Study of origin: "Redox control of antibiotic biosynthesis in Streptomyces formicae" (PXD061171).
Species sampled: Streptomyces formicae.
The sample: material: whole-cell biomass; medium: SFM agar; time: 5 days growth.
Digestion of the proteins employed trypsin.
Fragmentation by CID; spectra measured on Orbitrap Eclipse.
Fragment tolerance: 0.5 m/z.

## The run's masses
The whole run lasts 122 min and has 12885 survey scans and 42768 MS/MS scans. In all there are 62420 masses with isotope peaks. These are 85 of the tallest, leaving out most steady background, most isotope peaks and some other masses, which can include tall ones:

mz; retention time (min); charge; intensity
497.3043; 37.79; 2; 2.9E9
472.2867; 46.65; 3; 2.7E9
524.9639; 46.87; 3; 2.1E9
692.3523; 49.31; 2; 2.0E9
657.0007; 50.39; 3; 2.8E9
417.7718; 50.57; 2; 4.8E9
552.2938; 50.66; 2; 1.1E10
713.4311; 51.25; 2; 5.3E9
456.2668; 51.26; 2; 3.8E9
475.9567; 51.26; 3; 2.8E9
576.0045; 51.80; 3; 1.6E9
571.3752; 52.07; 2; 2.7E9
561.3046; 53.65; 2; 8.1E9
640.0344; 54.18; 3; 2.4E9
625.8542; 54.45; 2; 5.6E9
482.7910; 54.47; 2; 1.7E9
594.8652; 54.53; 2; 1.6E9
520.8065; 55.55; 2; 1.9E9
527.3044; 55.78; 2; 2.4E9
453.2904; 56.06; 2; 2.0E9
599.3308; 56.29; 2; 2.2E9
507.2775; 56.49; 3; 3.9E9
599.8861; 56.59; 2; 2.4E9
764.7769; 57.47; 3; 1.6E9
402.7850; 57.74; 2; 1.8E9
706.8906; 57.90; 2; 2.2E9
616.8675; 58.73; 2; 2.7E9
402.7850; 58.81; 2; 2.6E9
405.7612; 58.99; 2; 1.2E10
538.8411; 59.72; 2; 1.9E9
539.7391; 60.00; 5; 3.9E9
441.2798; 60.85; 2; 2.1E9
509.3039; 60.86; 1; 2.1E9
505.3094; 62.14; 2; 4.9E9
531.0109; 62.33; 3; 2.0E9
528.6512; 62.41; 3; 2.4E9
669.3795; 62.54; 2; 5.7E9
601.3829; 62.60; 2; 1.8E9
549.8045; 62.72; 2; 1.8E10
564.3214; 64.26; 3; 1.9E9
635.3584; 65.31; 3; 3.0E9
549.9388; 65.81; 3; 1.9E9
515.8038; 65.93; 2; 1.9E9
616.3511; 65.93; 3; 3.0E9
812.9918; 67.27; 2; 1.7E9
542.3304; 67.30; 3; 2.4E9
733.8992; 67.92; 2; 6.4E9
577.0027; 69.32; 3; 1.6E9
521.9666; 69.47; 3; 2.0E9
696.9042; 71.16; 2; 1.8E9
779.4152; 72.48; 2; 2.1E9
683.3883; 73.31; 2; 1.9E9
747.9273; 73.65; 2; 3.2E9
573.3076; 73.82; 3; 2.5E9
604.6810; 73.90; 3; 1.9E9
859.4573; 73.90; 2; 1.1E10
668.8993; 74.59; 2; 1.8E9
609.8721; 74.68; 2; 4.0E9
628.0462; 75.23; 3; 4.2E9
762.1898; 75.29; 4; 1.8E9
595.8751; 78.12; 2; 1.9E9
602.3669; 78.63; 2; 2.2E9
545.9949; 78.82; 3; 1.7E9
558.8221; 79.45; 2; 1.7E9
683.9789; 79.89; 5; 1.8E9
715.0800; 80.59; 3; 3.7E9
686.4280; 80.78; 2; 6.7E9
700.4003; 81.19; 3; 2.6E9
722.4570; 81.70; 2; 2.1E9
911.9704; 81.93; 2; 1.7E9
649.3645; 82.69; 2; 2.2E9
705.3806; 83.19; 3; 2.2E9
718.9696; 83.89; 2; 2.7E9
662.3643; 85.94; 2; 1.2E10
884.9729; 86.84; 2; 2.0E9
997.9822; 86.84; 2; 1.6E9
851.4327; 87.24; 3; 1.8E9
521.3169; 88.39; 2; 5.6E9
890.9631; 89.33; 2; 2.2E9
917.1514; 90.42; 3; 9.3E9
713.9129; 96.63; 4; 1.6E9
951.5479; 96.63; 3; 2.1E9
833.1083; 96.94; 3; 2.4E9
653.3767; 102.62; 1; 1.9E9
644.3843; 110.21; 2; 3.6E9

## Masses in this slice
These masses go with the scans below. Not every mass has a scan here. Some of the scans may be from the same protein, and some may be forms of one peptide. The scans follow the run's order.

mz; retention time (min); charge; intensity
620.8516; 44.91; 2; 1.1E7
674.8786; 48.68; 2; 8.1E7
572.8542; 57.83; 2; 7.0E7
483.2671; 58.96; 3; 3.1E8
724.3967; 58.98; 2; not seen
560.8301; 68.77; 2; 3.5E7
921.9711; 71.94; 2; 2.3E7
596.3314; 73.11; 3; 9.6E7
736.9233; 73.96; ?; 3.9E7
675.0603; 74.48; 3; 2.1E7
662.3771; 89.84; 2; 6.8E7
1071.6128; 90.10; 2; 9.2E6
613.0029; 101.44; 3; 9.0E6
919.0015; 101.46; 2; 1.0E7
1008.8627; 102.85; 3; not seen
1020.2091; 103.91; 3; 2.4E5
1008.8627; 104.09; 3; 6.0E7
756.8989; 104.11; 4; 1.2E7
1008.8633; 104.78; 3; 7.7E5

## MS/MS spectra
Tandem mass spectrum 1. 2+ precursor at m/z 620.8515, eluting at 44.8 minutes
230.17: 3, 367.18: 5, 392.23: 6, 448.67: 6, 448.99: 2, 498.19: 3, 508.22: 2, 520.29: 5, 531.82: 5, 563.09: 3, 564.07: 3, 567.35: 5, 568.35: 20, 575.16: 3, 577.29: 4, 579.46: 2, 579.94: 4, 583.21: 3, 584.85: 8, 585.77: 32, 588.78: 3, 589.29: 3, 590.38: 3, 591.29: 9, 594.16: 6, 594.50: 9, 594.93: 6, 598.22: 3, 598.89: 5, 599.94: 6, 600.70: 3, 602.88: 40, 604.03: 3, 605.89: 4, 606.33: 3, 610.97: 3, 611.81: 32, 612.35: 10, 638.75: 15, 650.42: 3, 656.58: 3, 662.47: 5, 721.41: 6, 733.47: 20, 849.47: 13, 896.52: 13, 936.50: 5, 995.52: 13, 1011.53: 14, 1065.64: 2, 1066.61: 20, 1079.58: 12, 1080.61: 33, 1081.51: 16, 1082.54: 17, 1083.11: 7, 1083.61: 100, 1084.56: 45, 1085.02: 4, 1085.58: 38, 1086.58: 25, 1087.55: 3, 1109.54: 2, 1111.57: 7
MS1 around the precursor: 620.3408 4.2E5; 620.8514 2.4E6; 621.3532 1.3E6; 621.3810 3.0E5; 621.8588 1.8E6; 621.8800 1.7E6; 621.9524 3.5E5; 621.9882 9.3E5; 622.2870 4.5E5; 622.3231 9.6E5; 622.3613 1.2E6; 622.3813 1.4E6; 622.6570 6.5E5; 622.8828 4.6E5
First choice: (tmtpro)-SQAAAYVAR [99%]
Source protein: Response regulator transcription factor (J4032_00490, A0ABY3WC91)
Matched peaks:
ion	m/z
b1	392.23
y4	508.22
b2	520.29
y5	579.46
b3	591.29
precursor-H2O++	611.81
y6	650.42
b4	662.47
y7	721.41
b5	733.47
y8	849.47
b6	896.52
b7	995.52
b8	1066.61

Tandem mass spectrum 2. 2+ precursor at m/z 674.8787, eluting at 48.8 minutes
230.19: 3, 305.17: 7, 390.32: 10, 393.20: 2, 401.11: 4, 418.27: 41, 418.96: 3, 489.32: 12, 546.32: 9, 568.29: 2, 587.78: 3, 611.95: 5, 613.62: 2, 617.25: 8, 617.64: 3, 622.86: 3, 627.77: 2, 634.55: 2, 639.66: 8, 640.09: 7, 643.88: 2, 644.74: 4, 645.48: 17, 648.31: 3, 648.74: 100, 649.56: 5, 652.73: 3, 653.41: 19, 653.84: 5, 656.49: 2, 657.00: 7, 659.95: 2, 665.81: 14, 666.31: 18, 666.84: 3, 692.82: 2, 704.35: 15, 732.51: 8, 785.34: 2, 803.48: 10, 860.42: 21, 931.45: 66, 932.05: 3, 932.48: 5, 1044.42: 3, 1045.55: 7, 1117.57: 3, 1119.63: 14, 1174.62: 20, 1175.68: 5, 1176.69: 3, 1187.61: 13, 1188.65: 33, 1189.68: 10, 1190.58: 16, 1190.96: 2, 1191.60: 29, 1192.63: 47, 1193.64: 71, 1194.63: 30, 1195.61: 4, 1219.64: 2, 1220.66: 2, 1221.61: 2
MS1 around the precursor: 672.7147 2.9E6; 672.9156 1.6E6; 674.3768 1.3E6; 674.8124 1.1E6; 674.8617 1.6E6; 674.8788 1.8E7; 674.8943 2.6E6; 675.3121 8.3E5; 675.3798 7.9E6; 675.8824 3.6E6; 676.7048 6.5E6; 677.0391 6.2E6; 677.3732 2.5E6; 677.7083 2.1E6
First choice: (tmtpro)-LAGVSAQNER [99%]
Source protein: AAA ATPase forming ring-shaped complexes (arc, A0A291Q4L0)
Matched peaks:
ion	m/z
a1	390.32
y3-NH3	401.11
b1 or y3	418.27
b2	489.32
b3 or y4	546.32
y5	617.25
b4	645.48
precursor-H2O++	665.81
y6	704.35
b5	732.51
y7-H2O	785.34
b6 or y7	803.48
y8	860.42
y9	931.45
b8	1045.55
b9	1174.62
b9 13C	1175.68

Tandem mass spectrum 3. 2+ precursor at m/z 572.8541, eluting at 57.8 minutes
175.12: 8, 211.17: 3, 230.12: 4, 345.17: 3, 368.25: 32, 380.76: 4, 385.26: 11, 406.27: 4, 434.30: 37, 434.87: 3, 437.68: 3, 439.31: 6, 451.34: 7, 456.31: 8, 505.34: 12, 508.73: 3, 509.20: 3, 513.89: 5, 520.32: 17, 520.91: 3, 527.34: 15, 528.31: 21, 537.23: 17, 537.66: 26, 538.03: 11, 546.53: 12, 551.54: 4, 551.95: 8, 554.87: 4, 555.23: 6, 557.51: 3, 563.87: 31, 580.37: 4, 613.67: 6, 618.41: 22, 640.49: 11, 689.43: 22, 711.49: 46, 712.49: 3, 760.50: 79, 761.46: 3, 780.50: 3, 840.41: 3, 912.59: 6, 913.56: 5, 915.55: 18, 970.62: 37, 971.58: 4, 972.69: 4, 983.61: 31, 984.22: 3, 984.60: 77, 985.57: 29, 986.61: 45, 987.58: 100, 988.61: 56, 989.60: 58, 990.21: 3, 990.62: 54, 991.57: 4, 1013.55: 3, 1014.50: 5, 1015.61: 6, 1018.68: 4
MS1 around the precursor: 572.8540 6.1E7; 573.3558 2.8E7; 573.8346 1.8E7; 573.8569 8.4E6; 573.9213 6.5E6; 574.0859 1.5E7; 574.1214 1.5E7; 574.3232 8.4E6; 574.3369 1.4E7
First choice: (tmtpro)-EAIAAPLR [99%]
Source protein: Histidine--tRNA ligase (hisS, A0A291Q3K6)
Matched peaks:
ion	m/z
y1	175.12
y3-NH3	368.25
y3	385.26
a1	406.27
b1	434.30
y4-NH3	439.31
y4	456.31
b2	505.34
y5	527.34
precursor-H2O++	563.87
b3	618.41
y6	640.49
b4	689.43
y7	711.49
y7 13C	712.49
b5	760.50
b5 13C	761.46
b7	970.62
b7 13C	971.58

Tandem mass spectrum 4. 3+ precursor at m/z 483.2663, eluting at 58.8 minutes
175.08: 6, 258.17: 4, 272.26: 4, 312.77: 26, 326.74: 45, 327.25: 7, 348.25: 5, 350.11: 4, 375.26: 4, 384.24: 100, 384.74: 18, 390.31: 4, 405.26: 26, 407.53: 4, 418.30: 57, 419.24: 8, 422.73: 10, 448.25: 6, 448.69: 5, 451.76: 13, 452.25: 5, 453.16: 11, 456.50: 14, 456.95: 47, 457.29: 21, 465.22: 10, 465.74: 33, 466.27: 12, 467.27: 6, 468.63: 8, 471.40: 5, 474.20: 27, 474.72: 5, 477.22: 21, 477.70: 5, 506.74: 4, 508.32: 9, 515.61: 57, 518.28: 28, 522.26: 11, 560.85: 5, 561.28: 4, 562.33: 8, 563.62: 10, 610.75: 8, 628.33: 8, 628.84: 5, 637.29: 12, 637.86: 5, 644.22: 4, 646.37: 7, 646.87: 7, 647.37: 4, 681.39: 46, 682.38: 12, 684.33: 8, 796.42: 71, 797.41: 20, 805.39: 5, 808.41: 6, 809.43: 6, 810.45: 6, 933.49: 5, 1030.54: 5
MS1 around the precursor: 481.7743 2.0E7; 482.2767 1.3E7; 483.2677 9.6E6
First choice: (tmtpro)-LPHDYLTER [99%]
Source protein: Xylulose kinase (xylB, A0A291Q227)
Matched peaks:
ion	m/z
y1	175.08
b3++	326.74
b4-H2O++	375.26
b4++	384.24
y3	405.26
b1	418.30
b1 13C	419.24
b5-H2O++	456.95
b5++	465.74
y8++	515.61
y4	518.28
b6++	522.26
b8-H2O++	628.33
b8++	637.29
y5	681.39
y5 13C	682.38
y6	796.42
y6 13C	797.41
y7	933.49
y8	1030.54

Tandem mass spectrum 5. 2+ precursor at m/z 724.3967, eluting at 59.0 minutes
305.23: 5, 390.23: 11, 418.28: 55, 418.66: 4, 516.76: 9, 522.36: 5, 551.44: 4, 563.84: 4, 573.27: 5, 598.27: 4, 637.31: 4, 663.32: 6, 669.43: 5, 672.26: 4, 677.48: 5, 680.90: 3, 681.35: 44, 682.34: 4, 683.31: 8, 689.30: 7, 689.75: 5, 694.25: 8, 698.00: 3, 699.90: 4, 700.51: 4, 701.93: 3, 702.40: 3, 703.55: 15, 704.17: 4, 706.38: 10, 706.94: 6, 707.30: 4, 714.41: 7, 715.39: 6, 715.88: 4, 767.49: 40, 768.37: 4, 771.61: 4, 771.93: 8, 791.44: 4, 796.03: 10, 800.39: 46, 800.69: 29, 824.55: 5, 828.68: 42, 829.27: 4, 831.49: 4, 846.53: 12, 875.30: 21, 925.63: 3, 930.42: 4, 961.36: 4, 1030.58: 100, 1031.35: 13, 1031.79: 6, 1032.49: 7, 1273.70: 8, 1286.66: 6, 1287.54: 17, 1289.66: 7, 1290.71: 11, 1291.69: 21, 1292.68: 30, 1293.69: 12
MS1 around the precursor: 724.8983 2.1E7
The same neutral mass as scan 4, in a different charge state and at about the same time. The peaks in common include that scan's b1, y5 and y8.
First choice: (tmtpro)-LPHDYLTER [98%]
Source protein: Xylulose kinase (xylB, A0A291Q227)
Matched peaks:
ion	m/z
a1	390.23
b1	418.28
y5-H2O	663.32
y5	681.35
y5 13C	682.34
b4	767.49
b4 13C	768.37
b5	930.42
y8	1030.58
b8	1273.70

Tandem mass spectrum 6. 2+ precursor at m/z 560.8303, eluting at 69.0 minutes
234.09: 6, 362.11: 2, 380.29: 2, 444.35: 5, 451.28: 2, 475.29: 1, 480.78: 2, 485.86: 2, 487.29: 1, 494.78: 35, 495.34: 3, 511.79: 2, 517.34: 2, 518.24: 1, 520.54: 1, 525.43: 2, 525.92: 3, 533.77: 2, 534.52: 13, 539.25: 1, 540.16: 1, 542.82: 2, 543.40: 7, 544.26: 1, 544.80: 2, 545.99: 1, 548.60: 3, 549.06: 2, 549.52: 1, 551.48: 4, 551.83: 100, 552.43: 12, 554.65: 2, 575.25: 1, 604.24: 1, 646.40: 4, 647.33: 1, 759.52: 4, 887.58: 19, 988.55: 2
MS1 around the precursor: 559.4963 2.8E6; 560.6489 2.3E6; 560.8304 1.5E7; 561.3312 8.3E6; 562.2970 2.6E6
First choice: (tmtpro)-IVELQTN [99%]
Source protein: AAA ATPase forming ring-shaped complexes (arc, A0A291Q4L0)
Matched peaks:
ion	m/z
y2	234.09
y3	362.11
b2	517.34
precursor-H2O++	551.83
b3	646.40
b3 13C	647.33
b4	759.52
b5	887.58
b6	988.55

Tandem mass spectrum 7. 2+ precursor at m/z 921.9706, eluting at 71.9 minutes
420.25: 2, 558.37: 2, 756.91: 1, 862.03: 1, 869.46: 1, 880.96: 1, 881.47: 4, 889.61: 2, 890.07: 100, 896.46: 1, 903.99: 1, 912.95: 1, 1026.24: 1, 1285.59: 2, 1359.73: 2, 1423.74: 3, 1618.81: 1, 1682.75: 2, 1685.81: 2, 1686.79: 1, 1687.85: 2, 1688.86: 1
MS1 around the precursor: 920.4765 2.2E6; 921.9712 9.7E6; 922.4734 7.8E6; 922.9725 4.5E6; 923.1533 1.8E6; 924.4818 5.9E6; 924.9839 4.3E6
First choice: (tmtpro)-DFNSGAM(ox)IENIVGR [60%]
Source protein: AAA ATPase forming ring-shaped complexes (arc, A0A291Q4L0), if the peptide is right
Matched peaks:
ion	m/z
b1	420.25
y5	558.37
b6	896.46
b9	1285.59
y13	1423.74

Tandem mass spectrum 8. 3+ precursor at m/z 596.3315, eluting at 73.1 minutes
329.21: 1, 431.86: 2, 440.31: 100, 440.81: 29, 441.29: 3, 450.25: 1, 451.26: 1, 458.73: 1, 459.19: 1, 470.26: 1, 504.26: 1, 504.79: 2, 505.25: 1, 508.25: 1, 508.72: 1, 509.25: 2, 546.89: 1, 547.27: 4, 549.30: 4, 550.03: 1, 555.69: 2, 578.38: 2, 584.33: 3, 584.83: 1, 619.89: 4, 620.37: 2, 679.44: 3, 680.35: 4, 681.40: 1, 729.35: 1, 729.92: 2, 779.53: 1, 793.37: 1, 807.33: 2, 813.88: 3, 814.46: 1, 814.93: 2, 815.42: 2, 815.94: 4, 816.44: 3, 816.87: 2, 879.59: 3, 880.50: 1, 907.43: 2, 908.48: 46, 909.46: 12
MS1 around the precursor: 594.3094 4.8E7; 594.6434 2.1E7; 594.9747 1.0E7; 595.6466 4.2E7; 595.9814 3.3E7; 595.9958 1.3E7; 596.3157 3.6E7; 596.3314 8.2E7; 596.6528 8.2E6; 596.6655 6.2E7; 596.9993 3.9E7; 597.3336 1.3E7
First choice: (tmtpro)-EDMIDPAILRPGR [99%]
Source protein: AAA ATPase forming ring-shaped complexes (arc, A0A291Q4L0)
Matched peaks:
ion	m/z
y8++	440.31
b2	549.30
y11++	619.89
b3	680.35
b3 13C	681.40
b10++	729.92
y8	879.59
y8 13C	880.50
b5	908.48
b5 13C	909.46

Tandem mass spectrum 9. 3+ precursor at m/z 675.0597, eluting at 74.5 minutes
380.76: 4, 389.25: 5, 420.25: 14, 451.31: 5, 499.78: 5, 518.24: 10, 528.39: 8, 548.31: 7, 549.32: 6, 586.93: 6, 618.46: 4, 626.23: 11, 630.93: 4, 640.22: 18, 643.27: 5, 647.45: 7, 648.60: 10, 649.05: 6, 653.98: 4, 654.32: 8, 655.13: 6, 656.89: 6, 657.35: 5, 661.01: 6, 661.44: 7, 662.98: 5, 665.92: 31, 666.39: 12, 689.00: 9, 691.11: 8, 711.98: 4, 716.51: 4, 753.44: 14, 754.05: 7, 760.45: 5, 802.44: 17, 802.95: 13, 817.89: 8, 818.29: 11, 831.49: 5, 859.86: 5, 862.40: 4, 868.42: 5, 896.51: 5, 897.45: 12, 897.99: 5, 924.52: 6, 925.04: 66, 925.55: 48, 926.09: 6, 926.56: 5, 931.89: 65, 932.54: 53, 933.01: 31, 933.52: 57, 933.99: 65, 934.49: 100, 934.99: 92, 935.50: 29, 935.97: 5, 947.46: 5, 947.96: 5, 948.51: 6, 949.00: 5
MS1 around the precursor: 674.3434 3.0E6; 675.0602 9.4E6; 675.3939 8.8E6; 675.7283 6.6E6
First choice: (tmtpro)-DQIVALK(tmtpro)EEVDR [90%]
Source protein: AAA ATPase forming ring-shaped complexes (arc, A0A291Q4L0)
Matched peaks:
ion	m/z
y3	389.25
b1	420.25
y4	518.24
b2	548.31
y5	647.45
b3	661.44
b7++	689.00
b8++	753.44
b4	760.45
y11++	802.44
b9++	818.29
b5	831.49
b11++	925.04

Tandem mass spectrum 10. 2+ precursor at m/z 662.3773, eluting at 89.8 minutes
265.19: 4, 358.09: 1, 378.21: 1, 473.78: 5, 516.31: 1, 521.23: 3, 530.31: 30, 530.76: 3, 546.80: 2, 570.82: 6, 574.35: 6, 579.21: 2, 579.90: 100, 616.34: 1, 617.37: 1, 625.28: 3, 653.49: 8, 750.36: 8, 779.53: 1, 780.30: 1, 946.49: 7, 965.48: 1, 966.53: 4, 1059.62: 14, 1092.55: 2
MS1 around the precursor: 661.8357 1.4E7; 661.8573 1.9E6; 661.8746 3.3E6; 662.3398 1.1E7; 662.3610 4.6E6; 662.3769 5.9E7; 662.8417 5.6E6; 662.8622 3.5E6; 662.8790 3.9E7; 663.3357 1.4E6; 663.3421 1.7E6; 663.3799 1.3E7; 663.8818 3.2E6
First choice: (tmtpro)-ASEGTPVIVF [90%]
Source protein: AAA ATPase forming ring-shaped complexes (arc, A0A291Q4L0)
Matched peaks:
ion	m/z
y2	265.19
y3	378.21
b8++	530.31
precursor-H2O++	653.49
b5	750.36
b7	946.49
b8	1059.62

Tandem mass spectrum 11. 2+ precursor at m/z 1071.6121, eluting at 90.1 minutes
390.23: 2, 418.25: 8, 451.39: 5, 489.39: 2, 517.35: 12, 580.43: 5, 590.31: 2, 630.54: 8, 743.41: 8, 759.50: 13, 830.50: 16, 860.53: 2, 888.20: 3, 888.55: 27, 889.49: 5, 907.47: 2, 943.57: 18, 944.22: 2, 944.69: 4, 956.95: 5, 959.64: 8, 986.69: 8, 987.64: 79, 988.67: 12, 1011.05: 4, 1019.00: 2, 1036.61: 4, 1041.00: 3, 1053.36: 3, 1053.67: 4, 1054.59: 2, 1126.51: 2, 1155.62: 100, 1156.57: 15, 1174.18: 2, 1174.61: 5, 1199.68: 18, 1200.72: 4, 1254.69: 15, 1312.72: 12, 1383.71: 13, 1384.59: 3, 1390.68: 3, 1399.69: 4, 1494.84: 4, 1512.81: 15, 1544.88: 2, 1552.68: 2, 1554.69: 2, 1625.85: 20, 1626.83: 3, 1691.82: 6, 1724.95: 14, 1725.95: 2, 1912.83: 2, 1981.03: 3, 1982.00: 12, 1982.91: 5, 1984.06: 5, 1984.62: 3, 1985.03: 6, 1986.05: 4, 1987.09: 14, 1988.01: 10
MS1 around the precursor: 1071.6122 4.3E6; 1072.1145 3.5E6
First choice: (tmtpro)-LVLEEVPDISYEK(tmtpro) [99%]
Source protein: AAA ATPase forming ring-shaped complexes (arc, A0A291Q4L0)
Matched peaks:
ion	m/z
a1	390.23
b1	418.25
y1	451.39
a2	489.39
b2	517.35
y2	580.43
b3	630.54
y3	743.41
b4	759.50
y4	830.50
a5	860.53
b5	888.55
b5 13C	889.49
y5	943.57
a6	959.64
b6	987.64
b6 13C	988.67
y7	1155.62
y7 13C	1156.57
b8	1199.68
b8 13C	1200.72
y8	1254.69
b9	1312.72
y9	1383.71
y9 13C	1384.59
b10	1399.69
y10-H2O	1494.84
y10	1512.81
b11-H2O	1544.88
y11	1625.85
y11 13C	1626.83
b12	1691.82
y12	1724.95
y12 13C	1725.95

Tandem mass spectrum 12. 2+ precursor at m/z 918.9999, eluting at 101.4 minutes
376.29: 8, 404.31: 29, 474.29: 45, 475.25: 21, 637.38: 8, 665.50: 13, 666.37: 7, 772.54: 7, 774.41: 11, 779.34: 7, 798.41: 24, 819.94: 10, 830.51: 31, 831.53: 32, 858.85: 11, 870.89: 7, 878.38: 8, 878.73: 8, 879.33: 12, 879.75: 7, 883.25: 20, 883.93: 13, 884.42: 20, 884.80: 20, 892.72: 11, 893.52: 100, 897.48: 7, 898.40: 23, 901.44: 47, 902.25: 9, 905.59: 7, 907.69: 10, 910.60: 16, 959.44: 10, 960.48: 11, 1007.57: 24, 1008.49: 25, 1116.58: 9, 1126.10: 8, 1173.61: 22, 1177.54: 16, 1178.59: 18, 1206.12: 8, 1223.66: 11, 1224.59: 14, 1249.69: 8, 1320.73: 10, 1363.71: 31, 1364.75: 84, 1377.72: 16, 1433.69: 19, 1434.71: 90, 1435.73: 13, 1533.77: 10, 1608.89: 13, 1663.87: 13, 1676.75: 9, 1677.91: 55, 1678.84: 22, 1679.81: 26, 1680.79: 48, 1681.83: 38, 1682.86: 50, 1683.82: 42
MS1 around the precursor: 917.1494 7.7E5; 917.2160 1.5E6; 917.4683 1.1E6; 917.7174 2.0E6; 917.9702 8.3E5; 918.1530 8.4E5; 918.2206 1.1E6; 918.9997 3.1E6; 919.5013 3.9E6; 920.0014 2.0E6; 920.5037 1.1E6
First choice: (tmtpro)-VGGFGGVEGLADWLR [90%]
Source protein: Cobalt-precorrin-6x reductase (KY5_6085c, A0A291QI32)
Matched peaks:
ion	m/z
a1	376.29
b1	404.31
y3	474.29
a4	637.38
b4	665.50
b4 13C	666.37
b6	779.34
y7	830.51
b7	878.38
y8	959.44
b8	1007.57
b10	1177.54
b12	1363.71
y14	1433.69

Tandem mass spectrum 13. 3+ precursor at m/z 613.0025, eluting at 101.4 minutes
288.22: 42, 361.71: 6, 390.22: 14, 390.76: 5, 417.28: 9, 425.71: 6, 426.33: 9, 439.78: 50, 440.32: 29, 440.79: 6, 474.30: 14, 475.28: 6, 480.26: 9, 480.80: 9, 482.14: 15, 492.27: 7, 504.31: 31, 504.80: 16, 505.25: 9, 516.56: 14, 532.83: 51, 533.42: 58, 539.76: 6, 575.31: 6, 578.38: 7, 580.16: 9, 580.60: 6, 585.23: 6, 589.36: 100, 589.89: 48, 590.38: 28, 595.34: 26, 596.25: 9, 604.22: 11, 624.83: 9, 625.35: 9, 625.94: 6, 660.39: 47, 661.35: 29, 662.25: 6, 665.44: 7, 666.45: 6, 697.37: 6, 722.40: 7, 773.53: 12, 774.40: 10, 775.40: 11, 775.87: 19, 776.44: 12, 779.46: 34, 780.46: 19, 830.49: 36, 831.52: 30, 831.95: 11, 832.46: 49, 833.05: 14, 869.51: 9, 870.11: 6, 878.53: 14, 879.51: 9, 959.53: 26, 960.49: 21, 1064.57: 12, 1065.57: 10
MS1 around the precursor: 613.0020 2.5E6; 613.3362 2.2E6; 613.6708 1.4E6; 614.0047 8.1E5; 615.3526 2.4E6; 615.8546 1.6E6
The same neutral mass as scan 12, in a different charge state and at about the same time. The peaks in common include scan 12's b4, b6, b7, y3, y7 and y8.
First choice: (tmtpro)-VGGFGGVEGLADWLR [99%]
Source protein: Cobalt-precorrin-6x reductase (KY5_6085c, A0A291QI32)
Matched peaks:
ion	m/z
y2	288.22
b5++	361.71
b7++	439.78
y3	474.30
y8++	480.26
b8++	504.31
b9++	532.83
b10-H2O++	580.60
y4	589.36
b11++	624.83
y5	660.39
b4	665.44
b5	722.40
y6	773.53
b13++	775.40
b6	779.46
b6 13C	780.46
y7	830.49
b14++	831.95
b7	878.53
b7 13C	879.51
y8	959.53
b9	1064.57

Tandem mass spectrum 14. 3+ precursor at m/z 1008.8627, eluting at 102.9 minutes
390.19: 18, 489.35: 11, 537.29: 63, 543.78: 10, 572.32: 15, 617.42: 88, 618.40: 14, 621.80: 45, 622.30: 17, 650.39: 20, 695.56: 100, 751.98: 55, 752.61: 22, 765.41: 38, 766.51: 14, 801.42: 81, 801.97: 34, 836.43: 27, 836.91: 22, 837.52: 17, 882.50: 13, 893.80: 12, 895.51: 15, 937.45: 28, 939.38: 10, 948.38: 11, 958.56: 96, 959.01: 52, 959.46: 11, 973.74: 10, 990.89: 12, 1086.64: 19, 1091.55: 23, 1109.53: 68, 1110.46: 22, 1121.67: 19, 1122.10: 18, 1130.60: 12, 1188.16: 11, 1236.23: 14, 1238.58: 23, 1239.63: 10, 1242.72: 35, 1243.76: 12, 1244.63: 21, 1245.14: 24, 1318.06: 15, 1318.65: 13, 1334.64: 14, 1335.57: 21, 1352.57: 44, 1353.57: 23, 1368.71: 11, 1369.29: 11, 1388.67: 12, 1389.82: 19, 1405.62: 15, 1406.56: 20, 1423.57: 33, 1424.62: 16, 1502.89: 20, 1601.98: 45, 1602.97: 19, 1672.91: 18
First choice: (tmtpro)-LAQPPAGFGVFLVANEDGTADIFTGGR [99%]
Source protein: AAA ATPase forming ring-shaped complexes (arc, A0A291Q4L0)
Matched peaks:
ion	m/z
y4	390.19
b2	489.35
y5	537.29
b3	617.42
b3 13C	618.40
y6	650.39
b11++	695.56
b12++	751.98
y7	765.41
y7 13C	766.51
b13++	801.42
y8	836.43
b14++	836.91
b6	882.50
y9	937.45
b16++	958.56
b8	1086.64
y11-H2O	1091.55
y11	1109.53
y11 13C	1110.46
b20-H2O++	1121.67
b20++	1130.60
b21++	1188.16
y12	1238.58
y12 13C	1239.63
b10	1242.72
b10 13C	1243.76
b22++	1245.14
b23++	1318.06
y13-H2O	1334.64
y13-NH3	1335.57
y13	1352.57
y13 13C	1353.57
b24++	1368.71
b11	1389.82
y14-H2O	1405.62
y14	1423.57
y14 13C	1424.62
b12	1502.89
b13	1601.98
b13 13C	1602.97
b14	1672.91

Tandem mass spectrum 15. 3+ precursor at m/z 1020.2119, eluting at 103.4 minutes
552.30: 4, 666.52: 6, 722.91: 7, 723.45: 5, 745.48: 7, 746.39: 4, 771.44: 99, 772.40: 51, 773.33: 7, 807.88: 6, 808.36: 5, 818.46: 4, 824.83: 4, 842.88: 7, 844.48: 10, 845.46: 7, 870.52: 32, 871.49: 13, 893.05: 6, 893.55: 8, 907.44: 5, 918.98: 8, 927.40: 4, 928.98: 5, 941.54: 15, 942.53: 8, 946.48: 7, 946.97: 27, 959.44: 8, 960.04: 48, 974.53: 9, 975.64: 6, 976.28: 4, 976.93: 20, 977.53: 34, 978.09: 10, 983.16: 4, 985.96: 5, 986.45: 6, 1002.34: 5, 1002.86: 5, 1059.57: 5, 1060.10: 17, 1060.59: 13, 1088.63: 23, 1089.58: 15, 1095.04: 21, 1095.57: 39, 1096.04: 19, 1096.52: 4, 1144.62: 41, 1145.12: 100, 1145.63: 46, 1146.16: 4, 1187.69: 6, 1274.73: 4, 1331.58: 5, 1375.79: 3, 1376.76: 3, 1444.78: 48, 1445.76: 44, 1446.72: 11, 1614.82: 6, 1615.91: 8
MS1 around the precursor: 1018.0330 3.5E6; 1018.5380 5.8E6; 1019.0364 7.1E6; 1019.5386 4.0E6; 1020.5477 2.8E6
First choice: (tmtpro)-ALEAEGVELDIPAATSVFAVPLGEEAR [99%]
Source protein: Histidine--tRNA ligase (hisS, A0A291Q3K6)
Matched peaks:
ion	m/z
y7	771.44
y7 13C	772.40
y16++	807.88
b5	818.46
y8	870.52
y8 13C	871.49
b15++	893.05
y9	941.54
y9 13C	942.53
b7	974.53
b7 13C	975.64
b17-H2O++	976.93
b18++	1059.57
y10	1088.63
y10 13C	1089.58
b19++	1095.57
b20++	1144.62
y11	1187.69
y12	1274.73
b10	1331.58
y13	1375.79
y13 13C	1376.76
b11	1444.78
b11 13C	1445.76
y16	1614.82

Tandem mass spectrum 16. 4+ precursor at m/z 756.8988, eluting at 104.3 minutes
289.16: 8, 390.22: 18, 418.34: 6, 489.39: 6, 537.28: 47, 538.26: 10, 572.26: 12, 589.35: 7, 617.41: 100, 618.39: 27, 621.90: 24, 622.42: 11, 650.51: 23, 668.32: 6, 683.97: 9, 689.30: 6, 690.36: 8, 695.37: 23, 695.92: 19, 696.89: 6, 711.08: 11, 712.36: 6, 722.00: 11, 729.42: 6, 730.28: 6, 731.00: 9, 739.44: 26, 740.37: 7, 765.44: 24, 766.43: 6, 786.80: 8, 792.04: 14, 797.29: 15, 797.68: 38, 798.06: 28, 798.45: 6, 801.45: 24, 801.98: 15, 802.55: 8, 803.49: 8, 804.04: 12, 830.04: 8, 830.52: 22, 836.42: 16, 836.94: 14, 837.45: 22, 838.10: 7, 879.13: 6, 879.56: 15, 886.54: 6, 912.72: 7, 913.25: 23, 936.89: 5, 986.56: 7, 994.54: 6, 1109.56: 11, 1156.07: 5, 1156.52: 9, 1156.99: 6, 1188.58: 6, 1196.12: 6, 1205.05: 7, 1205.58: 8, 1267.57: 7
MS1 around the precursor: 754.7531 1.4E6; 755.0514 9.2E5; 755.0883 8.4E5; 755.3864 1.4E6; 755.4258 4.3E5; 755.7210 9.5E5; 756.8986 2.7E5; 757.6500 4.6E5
The same neutral mass as scan 14, in a different charge state. The peaks in common include scan 14's b11++, b13++, y4, y5, y6, y7, y8 and y11.
First choice: (tmtpro)-LAQPPAGFGVFLVANEDGTADIFTGGR [99%]
Source protein: AAA ATPase forming ring-shaped complexes (arc, A0A291Q4L0)
Matched peaks:
ion	m/z
y3	289.16
y4	390.22
b1	418.34
b2	489.39
y5	537.28
y5 13C	538.26
a3	589.35
b3	617.41
b3 13C	618.39
b10++	621.90
y6	650.51
b11++	695.37
y14++	712.36
y7	765.44
y7 13C	766.43
b13++	801.45
y8	836.42
b14++	837.45
y10	994.54
y11	1109.56
y23++	1156.52

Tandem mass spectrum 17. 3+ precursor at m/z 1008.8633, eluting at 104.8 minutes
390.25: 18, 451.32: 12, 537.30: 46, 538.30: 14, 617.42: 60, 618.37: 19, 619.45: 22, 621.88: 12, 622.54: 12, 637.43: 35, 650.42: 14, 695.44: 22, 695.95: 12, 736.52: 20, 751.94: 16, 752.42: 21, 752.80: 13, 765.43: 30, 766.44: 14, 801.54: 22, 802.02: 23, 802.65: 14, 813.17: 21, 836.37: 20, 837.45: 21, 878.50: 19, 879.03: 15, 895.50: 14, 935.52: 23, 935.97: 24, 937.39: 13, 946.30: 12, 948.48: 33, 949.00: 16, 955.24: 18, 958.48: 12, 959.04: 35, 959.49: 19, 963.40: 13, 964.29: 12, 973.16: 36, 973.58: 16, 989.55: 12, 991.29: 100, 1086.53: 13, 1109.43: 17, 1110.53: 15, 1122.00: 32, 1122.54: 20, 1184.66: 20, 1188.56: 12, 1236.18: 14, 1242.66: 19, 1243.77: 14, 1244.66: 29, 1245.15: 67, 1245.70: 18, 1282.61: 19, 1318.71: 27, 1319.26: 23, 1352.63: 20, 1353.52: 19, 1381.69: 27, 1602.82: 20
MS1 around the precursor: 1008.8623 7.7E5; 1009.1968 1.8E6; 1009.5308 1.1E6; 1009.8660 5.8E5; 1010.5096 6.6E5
Same precursor as scan 14, but 2 min later. The peaks in common include that scan's y4, y5, y6, y7, y8, y9, y11 and y13.
First choice: (tmtpro)-LAQPPAGFGVFLVANEDGTADIFTGGR [90%]
Source protein: AAA ATPase forming ring-shaped complexes (arc, A0A291Q4L0)
Matched peaks:
ion	m/z
y4	390.25
y5	537.30
y5 13C	538.30
b3	617.42
b3 13C	618.37
y6	650.42
y7	765.43
y7 13C	766.44
b13++	801.54
y8	836.37
b14++	837.45
y9	937.39
b16++	958.48
y11	1109.43
y11 13C	1110.53
b20-H2O++	1122.00
b21++	1188.56
b10	1242.66
b10 13C	1243.77
b22++	1245.15
y13	1352.63
y13 13C	1353.52

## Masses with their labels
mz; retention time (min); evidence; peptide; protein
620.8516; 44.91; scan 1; (tmtpro)-SQAAAYVAR; Response regulator transcription factor (A0ABY3WC91)
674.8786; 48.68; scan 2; (tmtpro)-LAGVSAQNER; arc
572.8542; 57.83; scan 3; (tmtpro)-EAIAAPLR; hisS
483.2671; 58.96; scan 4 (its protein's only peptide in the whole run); (tmtpro)-LPHDYLTER; xylB (rests on one peptide)
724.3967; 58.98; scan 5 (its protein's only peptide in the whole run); (tmtpro)-LPHDYLTER; xylB (rests on one peptide)
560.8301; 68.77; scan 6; (tmtpro)-IVELQTN; arc
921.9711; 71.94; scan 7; (tmtpro)-DFNSGAM(ox)IENIVGR (uncertain); arc, if the peptide is right
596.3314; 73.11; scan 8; (tmtpro)-EDMIDPAILRPGR; arc
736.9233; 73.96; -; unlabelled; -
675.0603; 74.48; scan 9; (tmtpro)-DQIVALK(tmtpro)EEVDR; arc
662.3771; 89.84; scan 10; (tmtpro)-ASEGTPVIVF; arc
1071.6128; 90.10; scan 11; (tmtpro)-LVLEEVPDISYEK(tmtpro); arc
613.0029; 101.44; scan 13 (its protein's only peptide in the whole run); (tmtpro)-VGGFGGVEGLADWLR; Cobalt-precorrin-6x reductase (A0A291QI32) (rests on one peptide)
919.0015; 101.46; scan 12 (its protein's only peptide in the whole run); (tmtpro)-VGGFGGVEGLADWLR; Cobalt-precorrin-6x reductase (A0A291QI32) (rests on one peptide)
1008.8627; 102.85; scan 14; (tmtpro)-LAQPPAGFGVFLVANEDGTADIFTGGR; arc
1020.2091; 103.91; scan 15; (tmtpro)-ALEAEGVELDIPAATSVFAVPLGEEAR; hisS
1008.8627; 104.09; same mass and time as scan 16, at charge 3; (tmtpro)-LAQPPAGFGVFLVANEDGTADIFTGGR; arc
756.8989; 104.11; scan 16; (tmtpro)-LAQPPAGFGVFLVANEDGTADIFTGGR; arc
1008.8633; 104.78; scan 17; (tmtpro)-LAQPPAGFGVFLVANEDGTADIFTGGR; arc

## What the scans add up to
- Scans 2, 6, 8, 9, 10, 11, 14, 16 and 17: 7 peptides of AAA ATPase forming ring-shaped complexes (arc, A0A291Q4L0). These scans cover residues 53-69, 79-117, 221-233, 338-347 and 396-408 of its 588 residues. Scan 7 may belong here too.
- Scans 3 and 15: 2 peptides of Histidine--tRNA ligase (hisS, A0A291Q3K6). These scans cover residues 26-33 and 313-339 of its 421 residues.